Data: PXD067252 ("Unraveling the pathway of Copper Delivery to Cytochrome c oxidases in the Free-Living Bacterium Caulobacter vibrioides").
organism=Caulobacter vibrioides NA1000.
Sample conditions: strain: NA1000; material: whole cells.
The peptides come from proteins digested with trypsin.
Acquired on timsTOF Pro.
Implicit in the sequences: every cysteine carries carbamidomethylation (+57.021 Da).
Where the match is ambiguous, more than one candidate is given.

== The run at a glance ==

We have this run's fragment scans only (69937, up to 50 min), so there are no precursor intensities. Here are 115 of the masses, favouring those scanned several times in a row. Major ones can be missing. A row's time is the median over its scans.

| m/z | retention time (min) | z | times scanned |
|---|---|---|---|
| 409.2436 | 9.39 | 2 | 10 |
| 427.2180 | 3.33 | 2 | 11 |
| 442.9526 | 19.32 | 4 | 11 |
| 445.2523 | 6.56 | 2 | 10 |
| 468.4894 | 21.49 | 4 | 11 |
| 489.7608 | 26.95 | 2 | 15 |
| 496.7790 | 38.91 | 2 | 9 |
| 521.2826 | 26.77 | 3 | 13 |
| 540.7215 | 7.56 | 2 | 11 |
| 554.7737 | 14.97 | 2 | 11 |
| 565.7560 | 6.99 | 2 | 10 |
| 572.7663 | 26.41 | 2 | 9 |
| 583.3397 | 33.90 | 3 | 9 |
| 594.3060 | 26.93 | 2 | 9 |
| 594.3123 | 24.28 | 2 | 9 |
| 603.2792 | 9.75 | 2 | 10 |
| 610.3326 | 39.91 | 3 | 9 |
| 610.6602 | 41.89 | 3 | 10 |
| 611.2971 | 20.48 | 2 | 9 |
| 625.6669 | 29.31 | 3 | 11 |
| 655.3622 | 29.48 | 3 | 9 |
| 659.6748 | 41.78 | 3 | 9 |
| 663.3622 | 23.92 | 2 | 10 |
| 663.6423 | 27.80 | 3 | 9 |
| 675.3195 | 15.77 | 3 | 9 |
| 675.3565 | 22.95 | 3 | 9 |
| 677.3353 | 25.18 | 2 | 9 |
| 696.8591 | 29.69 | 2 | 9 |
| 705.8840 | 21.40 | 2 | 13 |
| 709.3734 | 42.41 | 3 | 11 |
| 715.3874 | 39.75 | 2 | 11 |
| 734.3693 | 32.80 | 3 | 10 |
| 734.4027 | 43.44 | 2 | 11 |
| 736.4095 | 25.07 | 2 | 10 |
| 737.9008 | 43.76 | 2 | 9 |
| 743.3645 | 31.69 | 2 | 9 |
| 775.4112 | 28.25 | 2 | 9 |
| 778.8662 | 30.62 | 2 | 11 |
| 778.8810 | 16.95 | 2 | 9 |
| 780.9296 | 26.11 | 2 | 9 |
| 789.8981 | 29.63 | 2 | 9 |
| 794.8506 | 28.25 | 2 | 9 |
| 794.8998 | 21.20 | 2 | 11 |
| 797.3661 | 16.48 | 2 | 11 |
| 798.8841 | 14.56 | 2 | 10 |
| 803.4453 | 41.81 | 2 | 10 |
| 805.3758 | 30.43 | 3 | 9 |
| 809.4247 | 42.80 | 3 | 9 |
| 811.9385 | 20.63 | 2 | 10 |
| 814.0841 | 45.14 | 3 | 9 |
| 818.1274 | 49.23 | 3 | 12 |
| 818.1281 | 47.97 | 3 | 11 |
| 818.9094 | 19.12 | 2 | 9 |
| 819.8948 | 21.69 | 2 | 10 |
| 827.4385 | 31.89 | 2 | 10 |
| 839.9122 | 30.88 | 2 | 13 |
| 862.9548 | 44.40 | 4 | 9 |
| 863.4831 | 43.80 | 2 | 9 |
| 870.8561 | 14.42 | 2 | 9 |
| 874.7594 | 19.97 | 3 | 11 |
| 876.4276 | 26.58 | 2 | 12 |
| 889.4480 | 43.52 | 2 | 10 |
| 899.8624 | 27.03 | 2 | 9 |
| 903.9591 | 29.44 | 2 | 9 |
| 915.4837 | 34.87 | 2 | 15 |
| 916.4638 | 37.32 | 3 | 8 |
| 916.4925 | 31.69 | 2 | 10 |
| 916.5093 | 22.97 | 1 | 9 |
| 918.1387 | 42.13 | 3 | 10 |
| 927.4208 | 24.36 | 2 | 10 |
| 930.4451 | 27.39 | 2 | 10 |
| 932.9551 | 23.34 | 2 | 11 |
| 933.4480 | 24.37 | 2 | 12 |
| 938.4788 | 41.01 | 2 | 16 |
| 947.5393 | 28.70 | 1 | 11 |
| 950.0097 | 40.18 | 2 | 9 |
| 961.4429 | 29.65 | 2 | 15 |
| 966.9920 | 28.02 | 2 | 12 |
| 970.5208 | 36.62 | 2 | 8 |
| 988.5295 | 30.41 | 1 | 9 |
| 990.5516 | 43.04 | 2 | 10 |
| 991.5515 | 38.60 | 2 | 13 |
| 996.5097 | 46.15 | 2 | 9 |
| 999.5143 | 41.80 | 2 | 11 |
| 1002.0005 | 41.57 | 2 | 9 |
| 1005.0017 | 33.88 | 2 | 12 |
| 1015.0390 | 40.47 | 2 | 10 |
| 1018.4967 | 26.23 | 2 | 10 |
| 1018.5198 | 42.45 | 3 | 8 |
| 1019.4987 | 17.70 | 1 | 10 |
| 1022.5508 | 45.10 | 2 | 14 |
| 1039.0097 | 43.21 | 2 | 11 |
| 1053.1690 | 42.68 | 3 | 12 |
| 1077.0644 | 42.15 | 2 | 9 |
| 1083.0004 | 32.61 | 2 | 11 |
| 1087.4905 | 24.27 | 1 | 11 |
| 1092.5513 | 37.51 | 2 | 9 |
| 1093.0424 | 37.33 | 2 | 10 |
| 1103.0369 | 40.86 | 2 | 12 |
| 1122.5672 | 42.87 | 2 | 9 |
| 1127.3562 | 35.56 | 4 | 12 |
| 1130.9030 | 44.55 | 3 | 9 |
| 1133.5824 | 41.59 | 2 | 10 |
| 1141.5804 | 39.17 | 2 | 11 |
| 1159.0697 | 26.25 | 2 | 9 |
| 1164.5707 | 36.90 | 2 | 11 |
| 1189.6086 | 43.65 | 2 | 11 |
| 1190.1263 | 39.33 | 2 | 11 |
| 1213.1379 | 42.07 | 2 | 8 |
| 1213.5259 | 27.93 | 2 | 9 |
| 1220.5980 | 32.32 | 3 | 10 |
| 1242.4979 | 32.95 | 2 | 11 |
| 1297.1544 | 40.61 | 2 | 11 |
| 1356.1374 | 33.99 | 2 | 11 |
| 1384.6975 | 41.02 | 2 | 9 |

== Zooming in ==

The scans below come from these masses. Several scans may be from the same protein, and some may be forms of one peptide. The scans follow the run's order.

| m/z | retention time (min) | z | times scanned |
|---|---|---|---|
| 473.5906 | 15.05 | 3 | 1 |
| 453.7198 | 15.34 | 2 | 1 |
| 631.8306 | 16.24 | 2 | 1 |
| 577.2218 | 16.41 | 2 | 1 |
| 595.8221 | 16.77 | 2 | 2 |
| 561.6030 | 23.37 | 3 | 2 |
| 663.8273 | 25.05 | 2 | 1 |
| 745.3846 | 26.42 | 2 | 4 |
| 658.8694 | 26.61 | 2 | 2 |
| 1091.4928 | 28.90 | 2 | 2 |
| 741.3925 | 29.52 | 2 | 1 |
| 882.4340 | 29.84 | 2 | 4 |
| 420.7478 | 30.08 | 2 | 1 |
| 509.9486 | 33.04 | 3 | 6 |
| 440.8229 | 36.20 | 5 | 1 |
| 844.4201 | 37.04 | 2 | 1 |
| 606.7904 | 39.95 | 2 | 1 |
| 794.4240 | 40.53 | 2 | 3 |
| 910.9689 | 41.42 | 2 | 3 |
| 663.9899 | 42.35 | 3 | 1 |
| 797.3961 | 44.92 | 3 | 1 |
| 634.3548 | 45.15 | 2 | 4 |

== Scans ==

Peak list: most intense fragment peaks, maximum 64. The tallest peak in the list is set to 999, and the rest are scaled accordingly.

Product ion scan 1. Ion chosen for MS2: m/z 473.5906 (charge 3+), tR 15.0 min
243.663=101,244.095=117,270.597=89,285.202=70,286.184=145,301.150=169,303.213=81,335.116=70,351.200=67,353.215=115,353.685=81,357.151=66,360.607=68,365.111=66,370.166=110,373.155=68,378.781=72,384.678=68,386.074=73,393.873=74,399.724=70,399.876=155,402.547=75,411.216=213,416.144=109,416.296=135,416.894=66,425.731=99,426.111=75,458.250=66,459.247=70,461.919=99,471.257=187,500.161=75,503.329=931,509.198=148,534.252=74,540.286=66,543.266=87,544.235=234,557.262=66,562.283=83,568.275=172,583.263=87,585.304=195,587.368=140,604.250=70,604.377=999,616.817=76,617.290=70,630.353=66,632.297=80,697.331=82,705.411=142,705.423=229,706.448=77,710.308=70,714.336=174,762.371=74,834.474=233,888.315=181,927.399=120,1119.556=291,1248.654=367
Best hit: GLKGDNETTSLKR [99%]
Assignments: y2 at 303.213; y3 at 416.296; y4 at 503.329; y5 at 604.377; y6 at 705.423; y6^2 at 353.215; y7 at 834.474; y11 at 1248.654; b5 at 471.257; b6 at 585.304; b7 at 714.336; y2-H2O at 285.202; y2-NH3 at 286.184; b6-NH3 at 568.275; NE internal at 244.095; KGD internal at 301.150

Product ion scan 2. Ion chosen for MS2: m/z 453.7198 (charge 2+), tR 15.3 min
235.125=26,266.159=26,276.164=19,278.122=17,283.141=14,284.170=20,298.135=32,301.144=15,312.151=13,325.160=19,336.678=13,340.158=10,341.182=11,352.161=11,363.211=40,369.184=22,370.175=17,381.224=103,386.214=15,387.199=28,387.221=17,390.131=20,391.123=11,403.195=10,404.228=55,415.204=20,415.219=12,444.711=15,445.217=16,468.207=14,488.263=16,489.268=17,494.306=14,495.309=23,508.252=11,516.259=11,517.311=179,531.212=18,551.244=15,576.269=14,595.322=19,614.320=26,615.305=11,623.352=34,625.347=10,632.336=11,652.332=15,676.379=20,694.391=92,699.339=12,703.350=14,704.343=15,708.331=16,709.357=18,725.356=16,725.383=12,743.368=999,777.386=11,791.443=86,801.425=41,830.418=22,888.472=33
Best hit: unassigned
Seems to contain ions of: NPAELPHK (2+), giving b3 at 283.141; y2 at 284.170; y3 at 381.224; y4 at 494.306; y5 at 623.352; y6 at 694.391; y7 at 791.443

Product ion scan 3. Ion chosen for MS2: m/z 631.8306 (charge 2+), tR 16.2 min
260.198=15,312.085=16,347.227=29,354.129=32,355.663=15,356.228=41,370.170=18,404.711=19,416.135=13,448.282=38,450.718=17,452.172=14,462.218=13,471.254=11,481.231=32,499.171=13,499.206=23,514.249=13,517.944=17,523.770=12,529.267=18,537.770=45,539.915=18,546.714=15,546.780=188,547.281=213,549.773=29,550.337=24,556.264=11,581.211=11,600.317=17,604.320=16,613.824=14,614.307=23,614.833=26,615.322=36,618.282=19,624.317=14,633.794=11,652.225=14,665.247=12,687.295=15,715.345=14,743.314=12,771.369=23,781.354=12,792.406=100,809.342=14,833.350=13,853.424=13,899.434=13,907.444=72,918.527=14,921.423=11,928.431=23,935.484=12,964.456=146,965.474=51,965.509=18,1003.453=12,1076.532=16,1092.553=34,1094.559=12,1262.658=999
Relative to scan 1, this peptide measures about 156.10 Da lighter. The peaks in common include scan 1's b5. Shifted by that mass: scan 1's y3 to 260.198 (y2 here), y4 to 347.227 (y3 here), y5 to 448.282 (y4 here), y11 to 1092.553 (y10 here).
Best hit: GLKGDNETTSLK [99%]
Assignments: y2 at 260.198; y3 at 347.227; y4 at 448.282; y7 at 792.406; y8 at 907.444; y9 at 964.456; y10 at 1092.553; y10^2 at 546.780; b4 at 356.228; b5 at 471.254; b10 at 1003.453; y10-H2O^2 at 537.770; b11-H2O^2 at 549.773; parent at 1262.658; y10^2 M+1 at 547.281

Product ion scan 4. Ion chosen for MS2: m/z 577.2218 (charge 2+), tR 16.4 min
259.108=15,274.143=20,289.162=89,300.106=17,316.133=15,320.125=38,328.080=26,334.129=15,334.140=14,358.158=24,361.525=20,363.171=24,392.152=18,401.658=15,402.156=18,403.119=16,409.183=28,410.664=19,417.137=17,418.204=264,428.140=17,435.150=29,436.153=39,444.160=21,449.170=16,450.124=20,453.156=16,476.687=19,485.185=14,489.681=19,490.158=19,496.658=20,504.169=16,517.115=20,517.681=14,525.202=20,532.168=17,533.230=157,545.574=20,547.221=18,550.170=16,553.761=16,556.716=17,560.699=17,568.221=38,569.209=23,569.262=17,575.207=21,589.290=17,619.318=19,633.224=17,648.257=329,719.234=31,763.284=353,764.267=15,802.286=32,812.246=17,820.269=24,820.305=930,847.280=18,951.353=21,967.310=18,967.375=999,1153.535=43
Best hit: GEFGDDDEGGR [99%]
Assignments: y3 at 289.162; y4 at 418.204; y5 at 533.230; y6 at 648.257; y7 at 763.284; y8 at 820.305; y9 at 967.375; b3 at 334.140; b3-H2O at 316.133; b8-H2O at 847.280; parent-H2O^2 at 568.221; FGD internal at 320.125; FGDD internal at 435.150

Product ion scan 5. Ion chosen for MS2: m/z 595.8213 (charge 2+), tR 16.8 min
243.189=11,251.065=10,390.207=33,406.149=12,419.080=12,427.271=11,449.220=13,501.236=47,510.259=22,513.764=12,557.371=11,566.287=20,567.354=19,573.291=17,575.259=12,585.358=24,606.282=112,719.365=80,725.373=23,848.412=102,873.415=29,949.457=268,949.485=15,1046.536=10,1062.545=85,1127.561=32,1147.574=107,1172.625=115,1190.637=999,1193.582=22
Best hit: KLTEISESQR [99%]
Assignments: y3 at 390.207; y5 at 606.282; y6 at 719.365; y7 at 848.412; y8 at 949.457; y9 at 1062.545; b5 at 585.358; y4-H2O at 501.236; b5-H2O at 567.354; parent at 1190.637

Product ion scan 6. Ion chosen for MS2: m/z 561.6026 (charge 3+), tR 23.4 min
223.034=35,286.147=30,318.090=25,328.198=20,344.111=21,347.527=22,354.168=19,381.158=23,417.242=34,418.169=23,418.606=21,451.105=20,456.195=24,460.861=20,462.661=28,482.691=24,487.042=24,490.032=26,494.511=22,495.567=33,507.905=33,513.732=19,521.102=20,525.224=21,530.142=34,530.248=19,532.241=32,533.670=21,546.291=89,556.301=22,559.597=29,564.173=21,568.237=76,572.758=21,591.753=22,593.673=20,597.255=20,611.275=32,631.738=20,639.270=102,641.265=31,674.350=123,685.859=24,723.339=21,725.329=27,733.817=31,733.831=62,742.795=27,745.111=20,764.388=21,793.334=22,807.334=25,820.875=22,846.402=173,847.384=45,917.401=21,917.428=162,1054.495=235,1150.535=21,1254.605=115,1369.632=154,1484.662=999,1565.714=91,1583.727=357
Best hit: VVDDSLHAGDQEIER [99%]
Assignments: y3 at 417.242; y4 at 546.291; y5 at 674.350; y7 at 846.402; y8 at 917.428; y9 at 1054.495; y11 at 1254.605; y12 at 1369.632; y13 at 1484.662; y14 at 1583.727; y2-H2O at 286.147; y10-NH3 at 1150.535; y13-H2O^2 at 733.831; y14-H2O at 1565.714

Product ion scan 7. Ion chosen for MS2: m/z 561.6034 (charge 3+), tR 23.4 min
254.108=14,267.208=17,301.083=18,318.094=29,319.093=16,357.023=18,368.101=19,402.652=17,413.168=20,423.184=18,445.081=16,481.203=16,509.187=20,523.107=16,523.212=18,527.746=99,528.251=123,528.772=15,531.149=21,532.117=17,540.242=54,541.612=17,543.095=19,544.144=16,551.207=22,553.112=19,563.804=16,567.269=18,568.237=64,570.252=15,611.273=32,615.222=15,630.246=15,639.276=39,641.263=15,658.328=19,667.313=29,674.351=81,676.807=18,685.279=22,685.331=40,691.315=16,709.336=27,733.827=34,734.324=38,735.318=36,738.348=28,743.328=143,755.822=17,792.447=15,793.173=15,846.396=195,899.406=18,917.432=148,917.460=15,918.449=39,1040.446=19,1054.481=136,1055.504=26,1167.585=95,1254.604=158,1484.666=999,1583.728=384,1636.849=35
Same precursor as scan 6 and at about the same time. Recurring here: that scan's y5, y7, y8, y9, y11, y13 and y14.
Best hit: VVDDSLHAGDQEIER [99%]
Assignments: y5 at 674.351; y7 at 846.396; y8 at 917.432; y9 at 1054.481; y9^2 at 527.746; y10 at 1167.585; y11 at 1254.604; y12^2 at 685.331; y13 at 1484.666; y14 at 1583.728; y8-H2O at 899.406; y12-NH3^2 at 676.807; y13-H2O^2 at 733.827; y13-NH3^2 at 734.324; DDS internal at 318.094; y9^2 M+1 at 528.251

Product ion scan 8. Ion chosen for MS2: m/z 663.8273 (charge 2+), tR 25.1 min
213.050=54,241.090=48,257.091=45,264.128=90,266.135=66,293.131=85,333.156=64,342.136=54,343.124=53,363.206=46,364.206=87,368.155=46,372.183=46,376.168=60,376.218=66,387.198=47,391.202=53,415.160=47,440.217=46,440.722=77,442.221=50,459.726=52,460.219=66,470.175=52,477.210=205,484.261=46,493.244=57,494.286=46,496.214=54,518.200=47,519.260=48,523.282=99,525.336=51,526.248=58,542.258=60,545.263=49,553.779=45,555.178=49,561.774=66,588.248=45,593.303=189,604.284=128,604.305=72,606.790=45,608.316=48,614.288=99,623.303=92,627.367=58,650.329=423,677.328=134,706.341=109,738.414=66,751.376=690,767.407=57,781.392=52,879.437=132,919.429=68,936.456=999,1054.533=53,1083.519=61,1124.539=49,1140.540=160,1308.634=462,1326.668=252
Best hit: VSGFGQTGPYASR [99%]
Assignments: y5 at 593.303; y6 at 650.329; y7 at 751.376; y8 at 879.437; y8^2 at 440.217; y9 at 936.456; y10 at 1083.519; y10^2 at 542.258; y11 at 1140.540; y12^2 at 614.288; b4 at 391.202; b7 at 677.328; y9-NH3 at 919.429; y9-H2O^2 at 459.726; y9-NH3^2 at 460.219; y11-H2O^2 at 561.774; a4 at 363.206; FGQ internal at 333.156

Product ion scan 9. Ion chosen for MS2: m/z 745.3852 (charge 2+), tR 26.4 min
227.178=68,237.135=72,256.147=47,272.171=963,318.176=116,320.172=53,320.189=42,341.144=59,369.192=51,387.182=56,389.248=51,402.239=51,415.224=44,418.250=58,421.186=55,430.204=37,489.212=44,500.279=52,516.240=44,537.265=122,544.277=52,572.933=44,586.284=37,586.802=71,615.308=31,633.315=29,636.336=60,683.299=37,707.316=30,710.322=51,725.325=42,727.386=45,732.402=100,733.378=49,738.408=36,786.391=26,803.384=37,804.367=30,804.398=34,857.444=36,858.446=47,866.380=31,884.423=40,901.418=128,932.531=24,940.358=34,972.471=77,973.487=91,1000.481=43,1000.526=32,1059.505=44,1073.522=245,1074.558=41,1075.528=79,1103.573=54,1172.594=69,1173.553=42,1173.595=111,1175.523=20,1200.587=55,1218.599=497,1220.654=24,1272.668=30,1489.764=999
Best hit: AFVVTDVNKEDPR [99%]
Assignments: y2 at 272.171; y4 at 516.240; y7 at 857.444; y8 at 972.471; y9 at 1073.522; y9^2 at 537.265; y10 at 1172.594; y10^2 at 586.802; y11^2 at 636.336; b3 at 318.176; b6 at 633.315; b7 at 732.402; b10 at 1103.573; b11 at 1218.599; y3-H2O at 369.192; b5-H2O at 500.279; b6-H2O at 615.308; b11-H2O at 1200.587; parent at 1489.764

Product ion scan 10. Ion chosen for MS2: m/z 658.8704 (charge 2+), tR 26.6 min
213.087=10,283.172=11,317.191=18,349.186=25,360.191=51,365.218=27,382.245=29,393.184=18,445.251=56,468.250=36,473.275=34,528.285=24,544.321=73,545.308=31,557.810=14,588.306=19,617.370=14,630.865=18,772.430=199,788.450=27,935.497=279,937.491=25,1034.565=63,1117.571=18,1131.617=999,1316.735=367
Best hit: GKPVYLDVQAAR [99%]
Assignments: y3 at 317.191; y4 at 445.251; y5 at 544.321; y7 at 772.430; y8 at 935.497; y8^2 at 468.250; y9 at 1034.565; y10 at 1131.617; b3 at 283.172; b4 at 382.245; b5 at 545.308; b4-NH3 at 365.218; b5-NH3 at 528.285; parent at 1316.735; PVY internal at 360.191; PVYL internal at 473.275; PVYLD internal at 588.306

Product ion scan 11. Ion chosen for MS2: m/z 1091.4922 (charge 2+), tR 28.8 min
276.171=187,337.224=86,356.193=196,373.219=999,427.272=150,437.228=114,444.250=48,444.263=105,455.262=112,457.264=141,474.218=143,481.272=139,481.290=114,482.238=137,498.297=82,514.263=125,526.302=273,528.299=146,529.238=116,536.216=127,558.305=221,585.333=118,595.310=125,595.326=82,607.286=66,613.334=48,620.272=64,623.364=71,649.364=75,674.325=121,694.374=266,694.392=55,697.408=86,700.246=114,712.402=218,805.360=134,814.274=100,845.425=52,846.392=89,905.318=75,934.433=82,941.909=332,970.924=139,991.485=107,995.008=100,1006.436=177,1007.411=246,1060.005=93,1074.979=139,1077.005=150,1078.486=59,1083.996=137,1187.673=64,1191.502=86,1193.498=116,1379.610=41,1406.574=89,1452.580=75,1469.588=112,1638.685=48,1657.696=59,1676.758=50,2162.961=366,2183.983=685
Best hit: not identified

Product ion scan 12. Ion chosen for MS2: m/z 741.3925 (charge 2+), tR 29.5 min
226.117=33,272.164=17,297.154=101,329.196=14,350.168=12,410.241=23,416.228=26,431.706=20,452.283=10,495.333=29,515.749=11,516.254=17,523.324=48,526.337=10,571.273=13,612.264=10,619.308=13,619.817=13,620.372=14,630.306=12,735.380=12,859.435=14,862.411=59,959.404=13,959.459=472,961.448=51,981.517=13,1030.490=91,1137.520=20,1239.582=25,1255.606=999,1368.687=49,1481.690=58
Best hit: ILPQAPPGYESPGR [99%]
Assignments: y3 at 329.196; y4 at 416.228; y8 at 862.411; y8^2 at 431.706; y9 at 959.459; y10 at 1030.490; y10^2 at 515.749; y12 at 1255.606; y13 at 1368.687; b4 at 452.283; b5 at 523.324; b6 at 620.372; y11-NH3^2 at 571.273; y12-H2O^2 at 619.308; a5 at 495.333; PQ internal at 226.117; PQA internal at 297.154; LPQA internal at 410.241

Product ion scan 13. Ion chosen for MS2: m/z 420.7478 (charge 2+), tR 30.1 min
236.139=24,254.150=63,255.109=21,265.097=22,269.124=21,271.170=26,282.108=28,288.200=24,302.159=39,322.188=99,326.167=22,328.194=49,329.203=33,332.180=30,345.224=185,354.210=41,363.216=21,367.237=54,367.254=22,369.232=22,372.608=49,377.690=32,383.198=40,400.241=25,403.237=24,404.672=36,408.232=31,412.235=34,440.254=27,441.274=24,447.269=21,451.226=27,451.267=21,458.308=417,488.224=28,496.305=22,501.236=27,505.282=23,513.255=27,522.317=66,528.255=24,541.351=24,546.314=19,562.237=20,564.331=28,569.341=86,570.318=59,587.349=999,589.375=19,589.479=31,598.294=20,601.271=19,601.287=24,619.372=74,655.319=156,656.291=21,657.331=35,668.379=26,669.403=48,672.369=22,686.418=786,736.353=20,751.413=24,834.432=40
Best hit: GPVELGLR [90%]
Assignments: y2 at 288.200; y3 at 345.224; y4 at 458.308; y5 at 587.349; y6 at 686.418; b3 at 254.150; y3-NH3 at 328.194; y5-H2O at 569.341; y5-NH3 at 570.318; b3-H2O at 236.139; parent-NH3^2 at 412.235

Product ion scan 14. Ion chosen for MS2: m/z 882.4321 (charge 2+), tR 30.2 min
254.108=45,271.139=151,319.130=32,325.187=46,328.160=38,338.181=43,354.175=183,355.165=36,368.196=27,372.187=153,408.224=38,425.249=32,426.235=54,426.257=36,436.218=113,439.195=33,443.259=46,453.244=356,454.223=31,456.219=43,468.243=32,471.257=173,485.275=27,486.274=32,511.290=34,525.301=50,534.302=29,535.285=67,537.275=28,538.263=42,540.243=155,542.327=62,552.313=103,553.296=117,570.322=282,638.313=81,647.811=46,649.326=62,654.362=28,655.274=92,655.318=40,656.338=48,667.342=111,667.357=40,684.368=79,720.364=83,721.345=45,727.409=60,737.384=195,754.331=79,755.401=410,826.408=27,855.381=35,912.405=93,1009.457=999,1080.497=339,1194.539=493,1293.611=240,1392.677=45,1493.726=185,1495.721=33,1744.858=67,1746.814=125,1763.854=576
Best hit: NGVTVVNAPGTVDSDYR [99%]
Assignments: y2 at 338.181; y4 at 540.243; y5 at 655.274; y6 at 754.331; y7 at 855.381; y8 at 912.405; y9 at 1009.457; y10 at 1080.497; y11 at 1194.539; y12 at 1293.611; y13 at 1392.677; y14 at 1493.726; b3 at 271.139; b4 at 372.187; b5 at 471.257; b6 at 570.322; b7 at 684.368; b8 at 755.401; b4-H2O at 354.175; b4-NH3 at 355.165; b5-H2O at 453.244; b5-NH3 at 454.223; b6-H2O at 552.313; b6-NH3 at 553.296; b7-NH3 at 667.342; b8-H2O at 737.384; a5 at 443.259; a6 at 542.327; a8 at 727.409; parent at 1763.854

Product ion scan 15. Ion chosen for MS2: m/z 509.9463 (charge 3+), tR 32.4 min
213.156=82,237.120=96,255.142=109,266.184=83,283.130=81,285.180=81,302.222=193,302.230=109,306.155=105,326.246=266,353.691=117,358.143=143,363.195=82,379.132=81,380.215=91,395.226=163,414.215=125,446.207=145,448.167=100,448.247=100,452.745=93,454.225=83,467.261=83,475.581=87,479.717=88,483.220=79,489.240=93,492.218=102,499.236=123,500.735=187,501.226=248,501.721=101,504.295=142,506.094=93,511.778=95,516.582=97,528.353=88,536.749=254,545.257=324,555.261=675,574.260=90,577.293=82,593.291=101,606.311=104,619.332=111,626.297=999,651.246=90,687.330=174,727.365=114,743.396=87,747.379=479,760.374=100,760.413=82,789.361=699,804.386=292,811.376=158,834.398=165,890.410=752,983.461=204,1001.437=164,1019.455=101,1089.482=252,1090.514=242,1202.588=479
Best hit: LLVLAQTYAGHADR [90%]
Assignments: y5 at 555.261; y6 at 626.297; y7 at 789.361; y8 at 890.410; y10^2 at 545.257; y11 at 1202.588; b3 at 326.246; y9-NH3 at 1001.437; y9-H2O^2 at 500.735; y9-NH3^2 at 501.226; y10-NH3^2 at 536.749; y11-NH3^2 at 593.291

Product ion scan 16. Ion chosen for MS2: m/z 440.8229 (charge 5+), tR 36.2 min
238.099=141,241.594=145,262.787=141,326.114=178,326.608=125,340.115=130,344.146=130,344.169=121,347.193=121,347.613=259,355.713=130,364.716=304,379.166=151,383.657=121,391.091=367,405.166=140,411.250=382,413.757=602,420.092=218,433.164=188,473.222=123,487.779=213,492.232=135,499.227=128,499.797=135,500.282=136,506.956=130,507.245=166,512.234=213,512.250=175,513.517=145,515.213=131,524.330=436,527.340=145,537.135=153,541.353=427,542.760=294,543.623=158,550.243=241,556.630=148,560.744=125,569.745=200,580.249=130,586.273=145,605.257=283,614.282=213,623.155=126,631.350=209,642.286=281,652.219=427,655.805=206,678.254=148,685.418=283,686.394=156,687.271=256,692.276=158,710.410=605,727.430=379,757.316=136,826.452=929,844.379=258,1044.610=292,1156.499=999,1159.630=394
Best hit: GGREDGDRPTDAFVWIRPR [90%]
Assignments: y4 at 541.353; y5 at 727.430; y6^2 at 413.757; y8 at 1044.610; y9 at 1159.630; y13^3 at 543.623; b5 at 515.213; b7 at 687.271; b11 at 1156.499; b12^2 at 614.282; y3-NH3 at 411.250; y4-NH3 at 524.330; y5-NH3 at 710.410; y5-NH3^2 at 355.713; b10-H2O^2 at 512.234; b11-H2O^2 at 569.745; b12-H2O^2 at 605.257

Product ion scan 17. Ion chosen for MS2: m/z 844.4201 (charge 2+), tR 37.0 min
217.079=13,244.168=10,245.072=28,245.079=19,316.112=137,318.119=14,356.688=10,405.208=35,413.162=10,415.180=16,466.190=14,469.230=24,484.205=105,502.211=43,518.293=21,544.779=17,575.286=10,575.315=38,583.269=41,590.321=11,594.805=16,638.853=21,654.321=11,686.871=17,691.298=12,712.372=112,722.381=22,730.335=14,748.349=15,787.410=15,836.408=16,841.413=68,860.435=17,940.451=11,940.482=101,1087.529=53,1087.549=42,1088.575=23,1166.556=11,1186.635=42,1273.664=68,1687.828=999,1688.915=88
Best hit: DEAVSVFVEHGLTER [99%]
Assignments: y3 at 405.208; y4 at 518.293; y5 at 575.315; y6 at 712.372; y7 at 841.413; y8 at 940.482; y9 at 1087.549; y11 at 1273.664; y12^2 at 686.871; y13^2 at 722.381; b2 at 245.079; b3 at 316.112; b4 at 415.180; b5 at 502.211; b7 at 748.349; b5-H2O at 484.205; b6-H2O at 583.269; b7-H2O at 730.335; a2 at 217.079; parent at 1687.828

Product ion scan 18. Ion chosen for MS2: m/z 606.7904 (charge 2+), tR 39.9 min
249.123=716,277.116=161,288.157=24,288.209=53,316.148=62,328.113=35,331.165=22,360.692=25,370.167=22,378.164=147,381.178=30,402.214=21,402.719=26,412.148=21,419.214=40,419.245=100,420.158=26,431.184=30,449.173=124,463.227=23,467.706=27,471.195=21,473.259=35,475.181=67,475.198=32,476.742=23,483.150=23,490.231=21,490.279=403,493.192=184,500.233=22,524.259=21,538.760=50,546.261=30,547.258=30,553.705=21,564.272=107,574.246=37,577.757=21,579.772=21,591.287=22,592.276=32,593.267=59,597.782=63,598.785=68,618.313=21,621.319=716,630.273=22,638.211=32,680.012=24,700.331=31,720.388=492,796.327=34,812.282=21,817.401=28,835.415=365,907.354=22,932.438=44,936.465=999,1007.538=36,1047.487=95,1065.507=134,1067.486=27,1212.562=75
Best hit: FETDVMAMIR [99%]
Assignments: y3 at 419.245; y4 at 490.279; y5 at 621.319; y6 at 720.388; y6^2 at 360.692; y7 at 835.415; y8 at 936.465; y9 at 1065.507; b2 at 277.116; b3 at 378.164; b4 at 493.192; y3-NH3 at 402.214; y4-NH3 at 473.259; y7-H2O at 817.401; y9-H2O at 1047.487; b4-H2O at 475.181; b5-H2O at 574.246; b8-H2O at 907.354; a2 at 249.123; parent-H2O^2 at 597.782; TDV internal at 316.148

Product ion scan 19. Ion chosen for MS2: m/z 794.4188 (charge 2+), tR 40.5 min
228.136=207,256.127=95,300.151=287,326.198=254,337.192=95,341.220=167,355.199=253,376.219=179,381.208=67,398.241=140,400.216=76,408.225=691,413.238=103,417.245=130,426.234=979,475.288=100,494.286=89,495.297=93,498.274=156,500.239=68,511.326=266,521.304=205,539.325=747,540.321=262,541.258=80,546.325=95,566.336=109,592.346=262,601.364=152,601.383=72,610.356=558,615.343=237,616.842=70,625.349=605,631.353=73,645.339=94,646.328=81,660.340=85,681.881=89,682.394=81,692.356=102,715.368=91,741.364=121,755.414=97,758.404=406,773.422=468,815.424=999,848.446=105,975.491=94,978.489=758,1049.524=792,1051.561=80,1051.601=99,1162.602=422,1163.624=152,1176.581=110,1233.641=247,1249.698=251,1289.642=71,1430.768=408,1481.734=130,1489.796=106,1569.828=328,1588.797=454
Best hit: not identified

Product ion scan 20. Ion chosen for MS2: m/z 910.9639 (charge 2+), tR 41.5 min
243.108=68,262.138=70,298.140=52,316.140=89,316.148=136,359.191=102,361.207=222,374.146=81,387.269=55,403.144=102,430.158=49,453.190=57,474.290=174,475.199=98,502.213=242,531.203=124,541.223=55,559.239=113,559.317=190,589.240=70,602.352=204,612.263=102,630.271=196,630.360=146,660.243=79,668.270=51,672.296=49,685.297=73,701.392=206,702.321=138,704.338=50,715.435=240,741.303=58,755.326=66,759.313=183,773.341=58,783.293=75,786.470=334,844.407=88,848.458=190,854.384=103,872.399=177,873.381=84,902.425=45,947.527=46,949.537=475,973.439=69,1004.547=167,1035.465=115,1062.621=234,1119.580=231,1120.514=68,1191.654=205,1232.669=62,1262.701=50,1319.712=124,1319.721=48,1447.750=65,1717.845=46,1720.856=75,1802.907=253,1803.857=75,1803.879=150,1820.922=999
Best hit: VTDADGAELYALQIVDK [99%]
Assignments: y2 at 262.138; y3 at 361.207; y4 at 474.290; y5 at 602.352; y6 at 715.435; y7 at 786.470; y8 at 949.537; y9 at 1062.621; y10 at 1191.654; y11 at 1262.701; y12 at 1319.721; b3 at 316.148; b5 at 502.213; b6 at 559.239; b7 at 630.271; b8 at 759.313; b9 at 872.399; b10 at 1035.465; b3-H2O at 298.140; b6-H2O at 541.223; b7-H2O at 612.263; b8-H2O at 741.303; b9-H2O at 854.384; a9 at 844.407; parent at 1820.922; TDAD internal at 403.144

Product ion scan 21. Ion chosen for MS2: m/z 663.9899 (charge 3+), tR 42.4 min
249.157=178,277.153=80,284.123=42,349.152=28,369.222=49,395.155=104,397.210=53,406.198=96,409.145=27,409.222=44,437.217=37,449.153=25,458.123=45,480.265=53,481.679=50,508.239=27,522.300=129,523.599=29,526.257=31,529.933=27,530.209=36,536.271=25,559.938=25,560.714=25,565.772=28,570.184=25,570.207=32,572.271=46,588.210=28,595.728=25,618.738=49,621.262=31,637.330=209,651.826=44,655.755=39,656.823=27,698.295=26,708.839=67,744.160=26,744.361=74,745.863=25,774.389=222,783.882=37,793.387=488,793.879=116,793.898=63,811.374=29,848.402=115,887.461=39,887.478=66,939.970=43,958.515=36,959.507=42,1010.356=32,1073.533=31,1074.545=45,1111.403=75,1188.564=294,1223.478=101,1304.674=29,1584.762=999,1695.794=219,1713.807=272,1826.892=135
Best hit: YLEPADIDDALHDIYAR [99%]
Assignments: y3 at 409.222; y4 at 522.300; y5 at 637.330; y6 at 774.389; y7 at 887.478; y8 at 958.515; y9 at 1073.533; y10 at 1188.564; y12^2 at 708.839; y13^2 at 744.361; y14 at 1584.762; y15 at 1713.807; y16 at 1826.892; b2 at 277.153; b3 at 406.198; y14-H2O^2 at 783.882; y15-H2O at 1695.794; y15-H2O^2 at 848.402; a2 at 249.157; PAD internal at 284.123; PADI internal at 397.210; DALH internal at 437.217

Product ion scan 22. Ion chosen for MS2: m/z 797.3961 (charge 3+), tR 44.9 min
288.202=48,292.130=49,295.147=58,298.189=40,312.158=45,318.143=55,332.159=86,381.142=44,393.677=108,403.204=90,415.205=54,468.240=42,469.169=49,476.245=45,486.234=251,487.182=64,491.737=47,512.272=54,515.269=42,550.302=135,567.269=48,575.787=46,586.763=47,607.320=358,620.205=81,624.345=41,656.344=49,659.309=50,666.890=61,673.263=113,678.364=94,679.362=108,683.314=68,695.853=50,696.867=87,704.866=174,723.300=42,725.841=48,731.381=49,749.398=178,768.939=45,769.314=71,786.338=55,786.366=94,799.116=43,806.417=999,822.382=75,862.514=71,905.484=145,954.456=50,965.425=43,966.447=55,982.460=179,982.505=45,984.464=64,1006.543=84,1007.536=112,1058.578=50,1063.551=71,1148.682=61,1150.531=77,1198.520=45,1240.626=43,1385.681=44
Best hit: WEGNADLPVPAYATVGAAGFDLR [99%]
Assignments: y2 at 288.202; y4 at 550.302; y5 at 607.320; y6 at 678.364; y7 at 749.398; y8 at 806.417; y9 at 905.484; y10 at 1006.543; y12 at 1240.626; y13^2 at 656.344; y14^2 at 704.866; b6 at 673.263; b7 at 786.338; b9 at 982.460; b11 at 1150.531; y7-H2O at 731.381; y14-H2O^2 at 695.853; b7-NH3 at 769.314; b9-NH3 at 965.425; PAY internal at 332.159

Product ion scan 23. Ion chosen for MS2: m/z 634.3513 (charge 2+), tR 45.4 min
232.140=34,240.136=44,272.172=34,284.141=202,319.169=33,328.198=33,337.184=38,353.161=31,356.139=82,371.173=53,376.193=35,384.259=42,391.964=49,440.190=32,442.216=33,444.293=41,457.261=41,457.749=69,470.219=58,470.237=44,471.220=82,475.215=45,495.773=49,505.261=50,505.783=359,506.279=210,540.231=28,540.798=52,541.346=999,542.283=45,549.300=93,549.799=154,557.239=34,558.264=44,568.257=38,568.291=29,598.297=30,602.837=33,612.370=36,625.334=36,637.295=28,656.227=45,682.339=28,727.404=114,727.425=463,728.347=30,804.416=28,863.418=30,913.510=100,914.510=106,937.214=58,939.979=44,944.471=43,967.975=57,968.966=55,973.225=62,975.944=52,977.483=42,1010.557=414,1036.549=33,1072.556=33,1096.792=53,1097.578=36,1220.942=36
Best hit: GLSPWWPVIGR [99%]
Assignments: y2 at 232.140; y4 at 444.293; y5 at 541.346; y6 at 727.425; y7 at 913.510; y7^2 at 457.261; y8 at 1010.557; y8^2 at 505.783; y9 at 1097.578; y9^2 at 549.300; b9 at 1036.549; y3-NH3 at 328.198; b3-H2O at 240.136; b4-H2O at 337.184; PW internal at 284.141; SPW-H2O internal at 353.161; SPW internal at 371.173; PWW internal at 470.219; y7 M+1 at 914.510

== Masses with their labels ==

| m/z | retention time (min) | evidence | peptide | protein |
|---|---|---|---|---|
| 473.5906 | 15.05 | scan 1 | GLKGDNETTSLKR | ATP-dependent helicase, dinG family (A0A0H3C881) |
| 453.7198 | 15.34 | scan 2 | unlabelled | - |
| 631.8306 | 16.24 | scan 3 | GLKGDNETTSLK | ATP-dependent helicase, dinG family (A0A0H3C881) |
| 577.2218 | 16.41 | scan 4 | GEFGDDDEGGR | rne |
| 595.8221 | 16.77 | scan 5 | KLTEISESQR | RpoE-family sigma factor (A0A0H3C440) |
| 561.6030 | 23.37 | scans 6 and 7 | VVDDSLHAGDQEIER | rne |
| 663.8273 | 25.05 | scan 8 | VSGFGQTGPYASR | CoA-transferase family III protein (A0A0H3CE04) |
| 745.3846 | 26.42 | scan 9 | AFVVTDVNKEDPR | ATP-dependent helicase, dinG family (A0A0H3C881) |
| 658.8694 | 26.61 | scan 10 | GKPVYLDVQAAR | Uncharacterized protein (A0A0H3C639) |
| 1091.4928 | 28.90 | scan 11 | unlabelled | - |
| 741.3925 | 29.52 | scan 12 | ILPQAPPGYESPGR | Uncharacterized protein (A0A0H3CFW6) |
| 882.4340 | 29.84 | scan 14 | NGVTVVNAPGTVDSDYR | dut |
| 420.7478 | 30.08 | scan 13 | GPVELGLR | Uncharacterized protein (A0A0H3C639) |
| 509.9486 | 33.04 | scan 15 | LLVLAQTYAGHADR | Uncharacterized protein (A0A0H3C639) |
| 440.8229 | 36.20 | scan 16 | GGREDGDRPTDAFVWIRPR | rne |
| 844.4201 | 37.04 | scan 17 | DEAVSVFVEHGLTER | Uncharacterized protein (A0A0H3C639) |
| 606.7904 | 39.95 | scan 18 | FETDVMAMIR | FAD assembly factor SdhE (A0A0H3CAN3) |
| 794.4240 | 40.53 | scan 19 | unlabelled | - |
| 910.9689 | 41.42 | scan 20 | VTDADGAELYALQIVDK | Uncharacterized protein (A0A0H3CFW6) |
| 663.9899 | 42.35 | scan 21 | YLEPADIDDALHDIYAR | RpoE-family sigma factor (A0A0H3C440) |
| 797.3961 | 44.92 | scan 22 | WEGNADLPVPAYATVGAAGFDLR | dut |
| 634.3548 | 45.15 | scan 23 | GLSPWWPVIGR | CoA-transferase family III protein (A0A0H3CE04) |

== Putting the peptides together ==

- Scans 1, 3 and 9: 3 peptides of ATP-dependent helicase, dinG family (CCNA_02118, A0A0H3C881). These scans cover residues 215-227 and 531-543 of its 727 residues.
- Scans 4, 6, 7 and 16: 3 peptides of Ribonuclease E (rne, A0A0H3CAR6). These scans cover residues 529-543, 650-660 and 673-691 of its 898 residues.
- Scans 5 and 21: 2 peptides of RpoE-family sigma factor (CCNA_00596, A0A0H3C440). These scans cover residues 26-42 and 134-143 of its 172 residues.
- Scans 8 and 23: 2 peptides of CoA-transferase family III protein (CCNA_03677, A0A0H3CE04). These scans cover residues 60-70 and 129-141 of its 403 residues.
- Scans 10, 13, 15 and 17: 4 peptides of Uncharacterized protein (CCNA_01260, A0A0H3C639). These scans cover residues 55-69, 92-99, 151-162 and 186-199 of its 249 residues.
- Scans 12 and 20: 2 peptides of Uncharacterized protein (CCNA_03773, A0A0H3CFW6). These scans cover residues 209-225 and 303-316 of its 391 residues.
- Scans 14 and 22: 2 peptides of Deoxyuridine 5'-triphosphate nucleotidohydrolase (dut, B8GVZ0). These scans cover residues 15-37 and 82-98 of its 155 residues.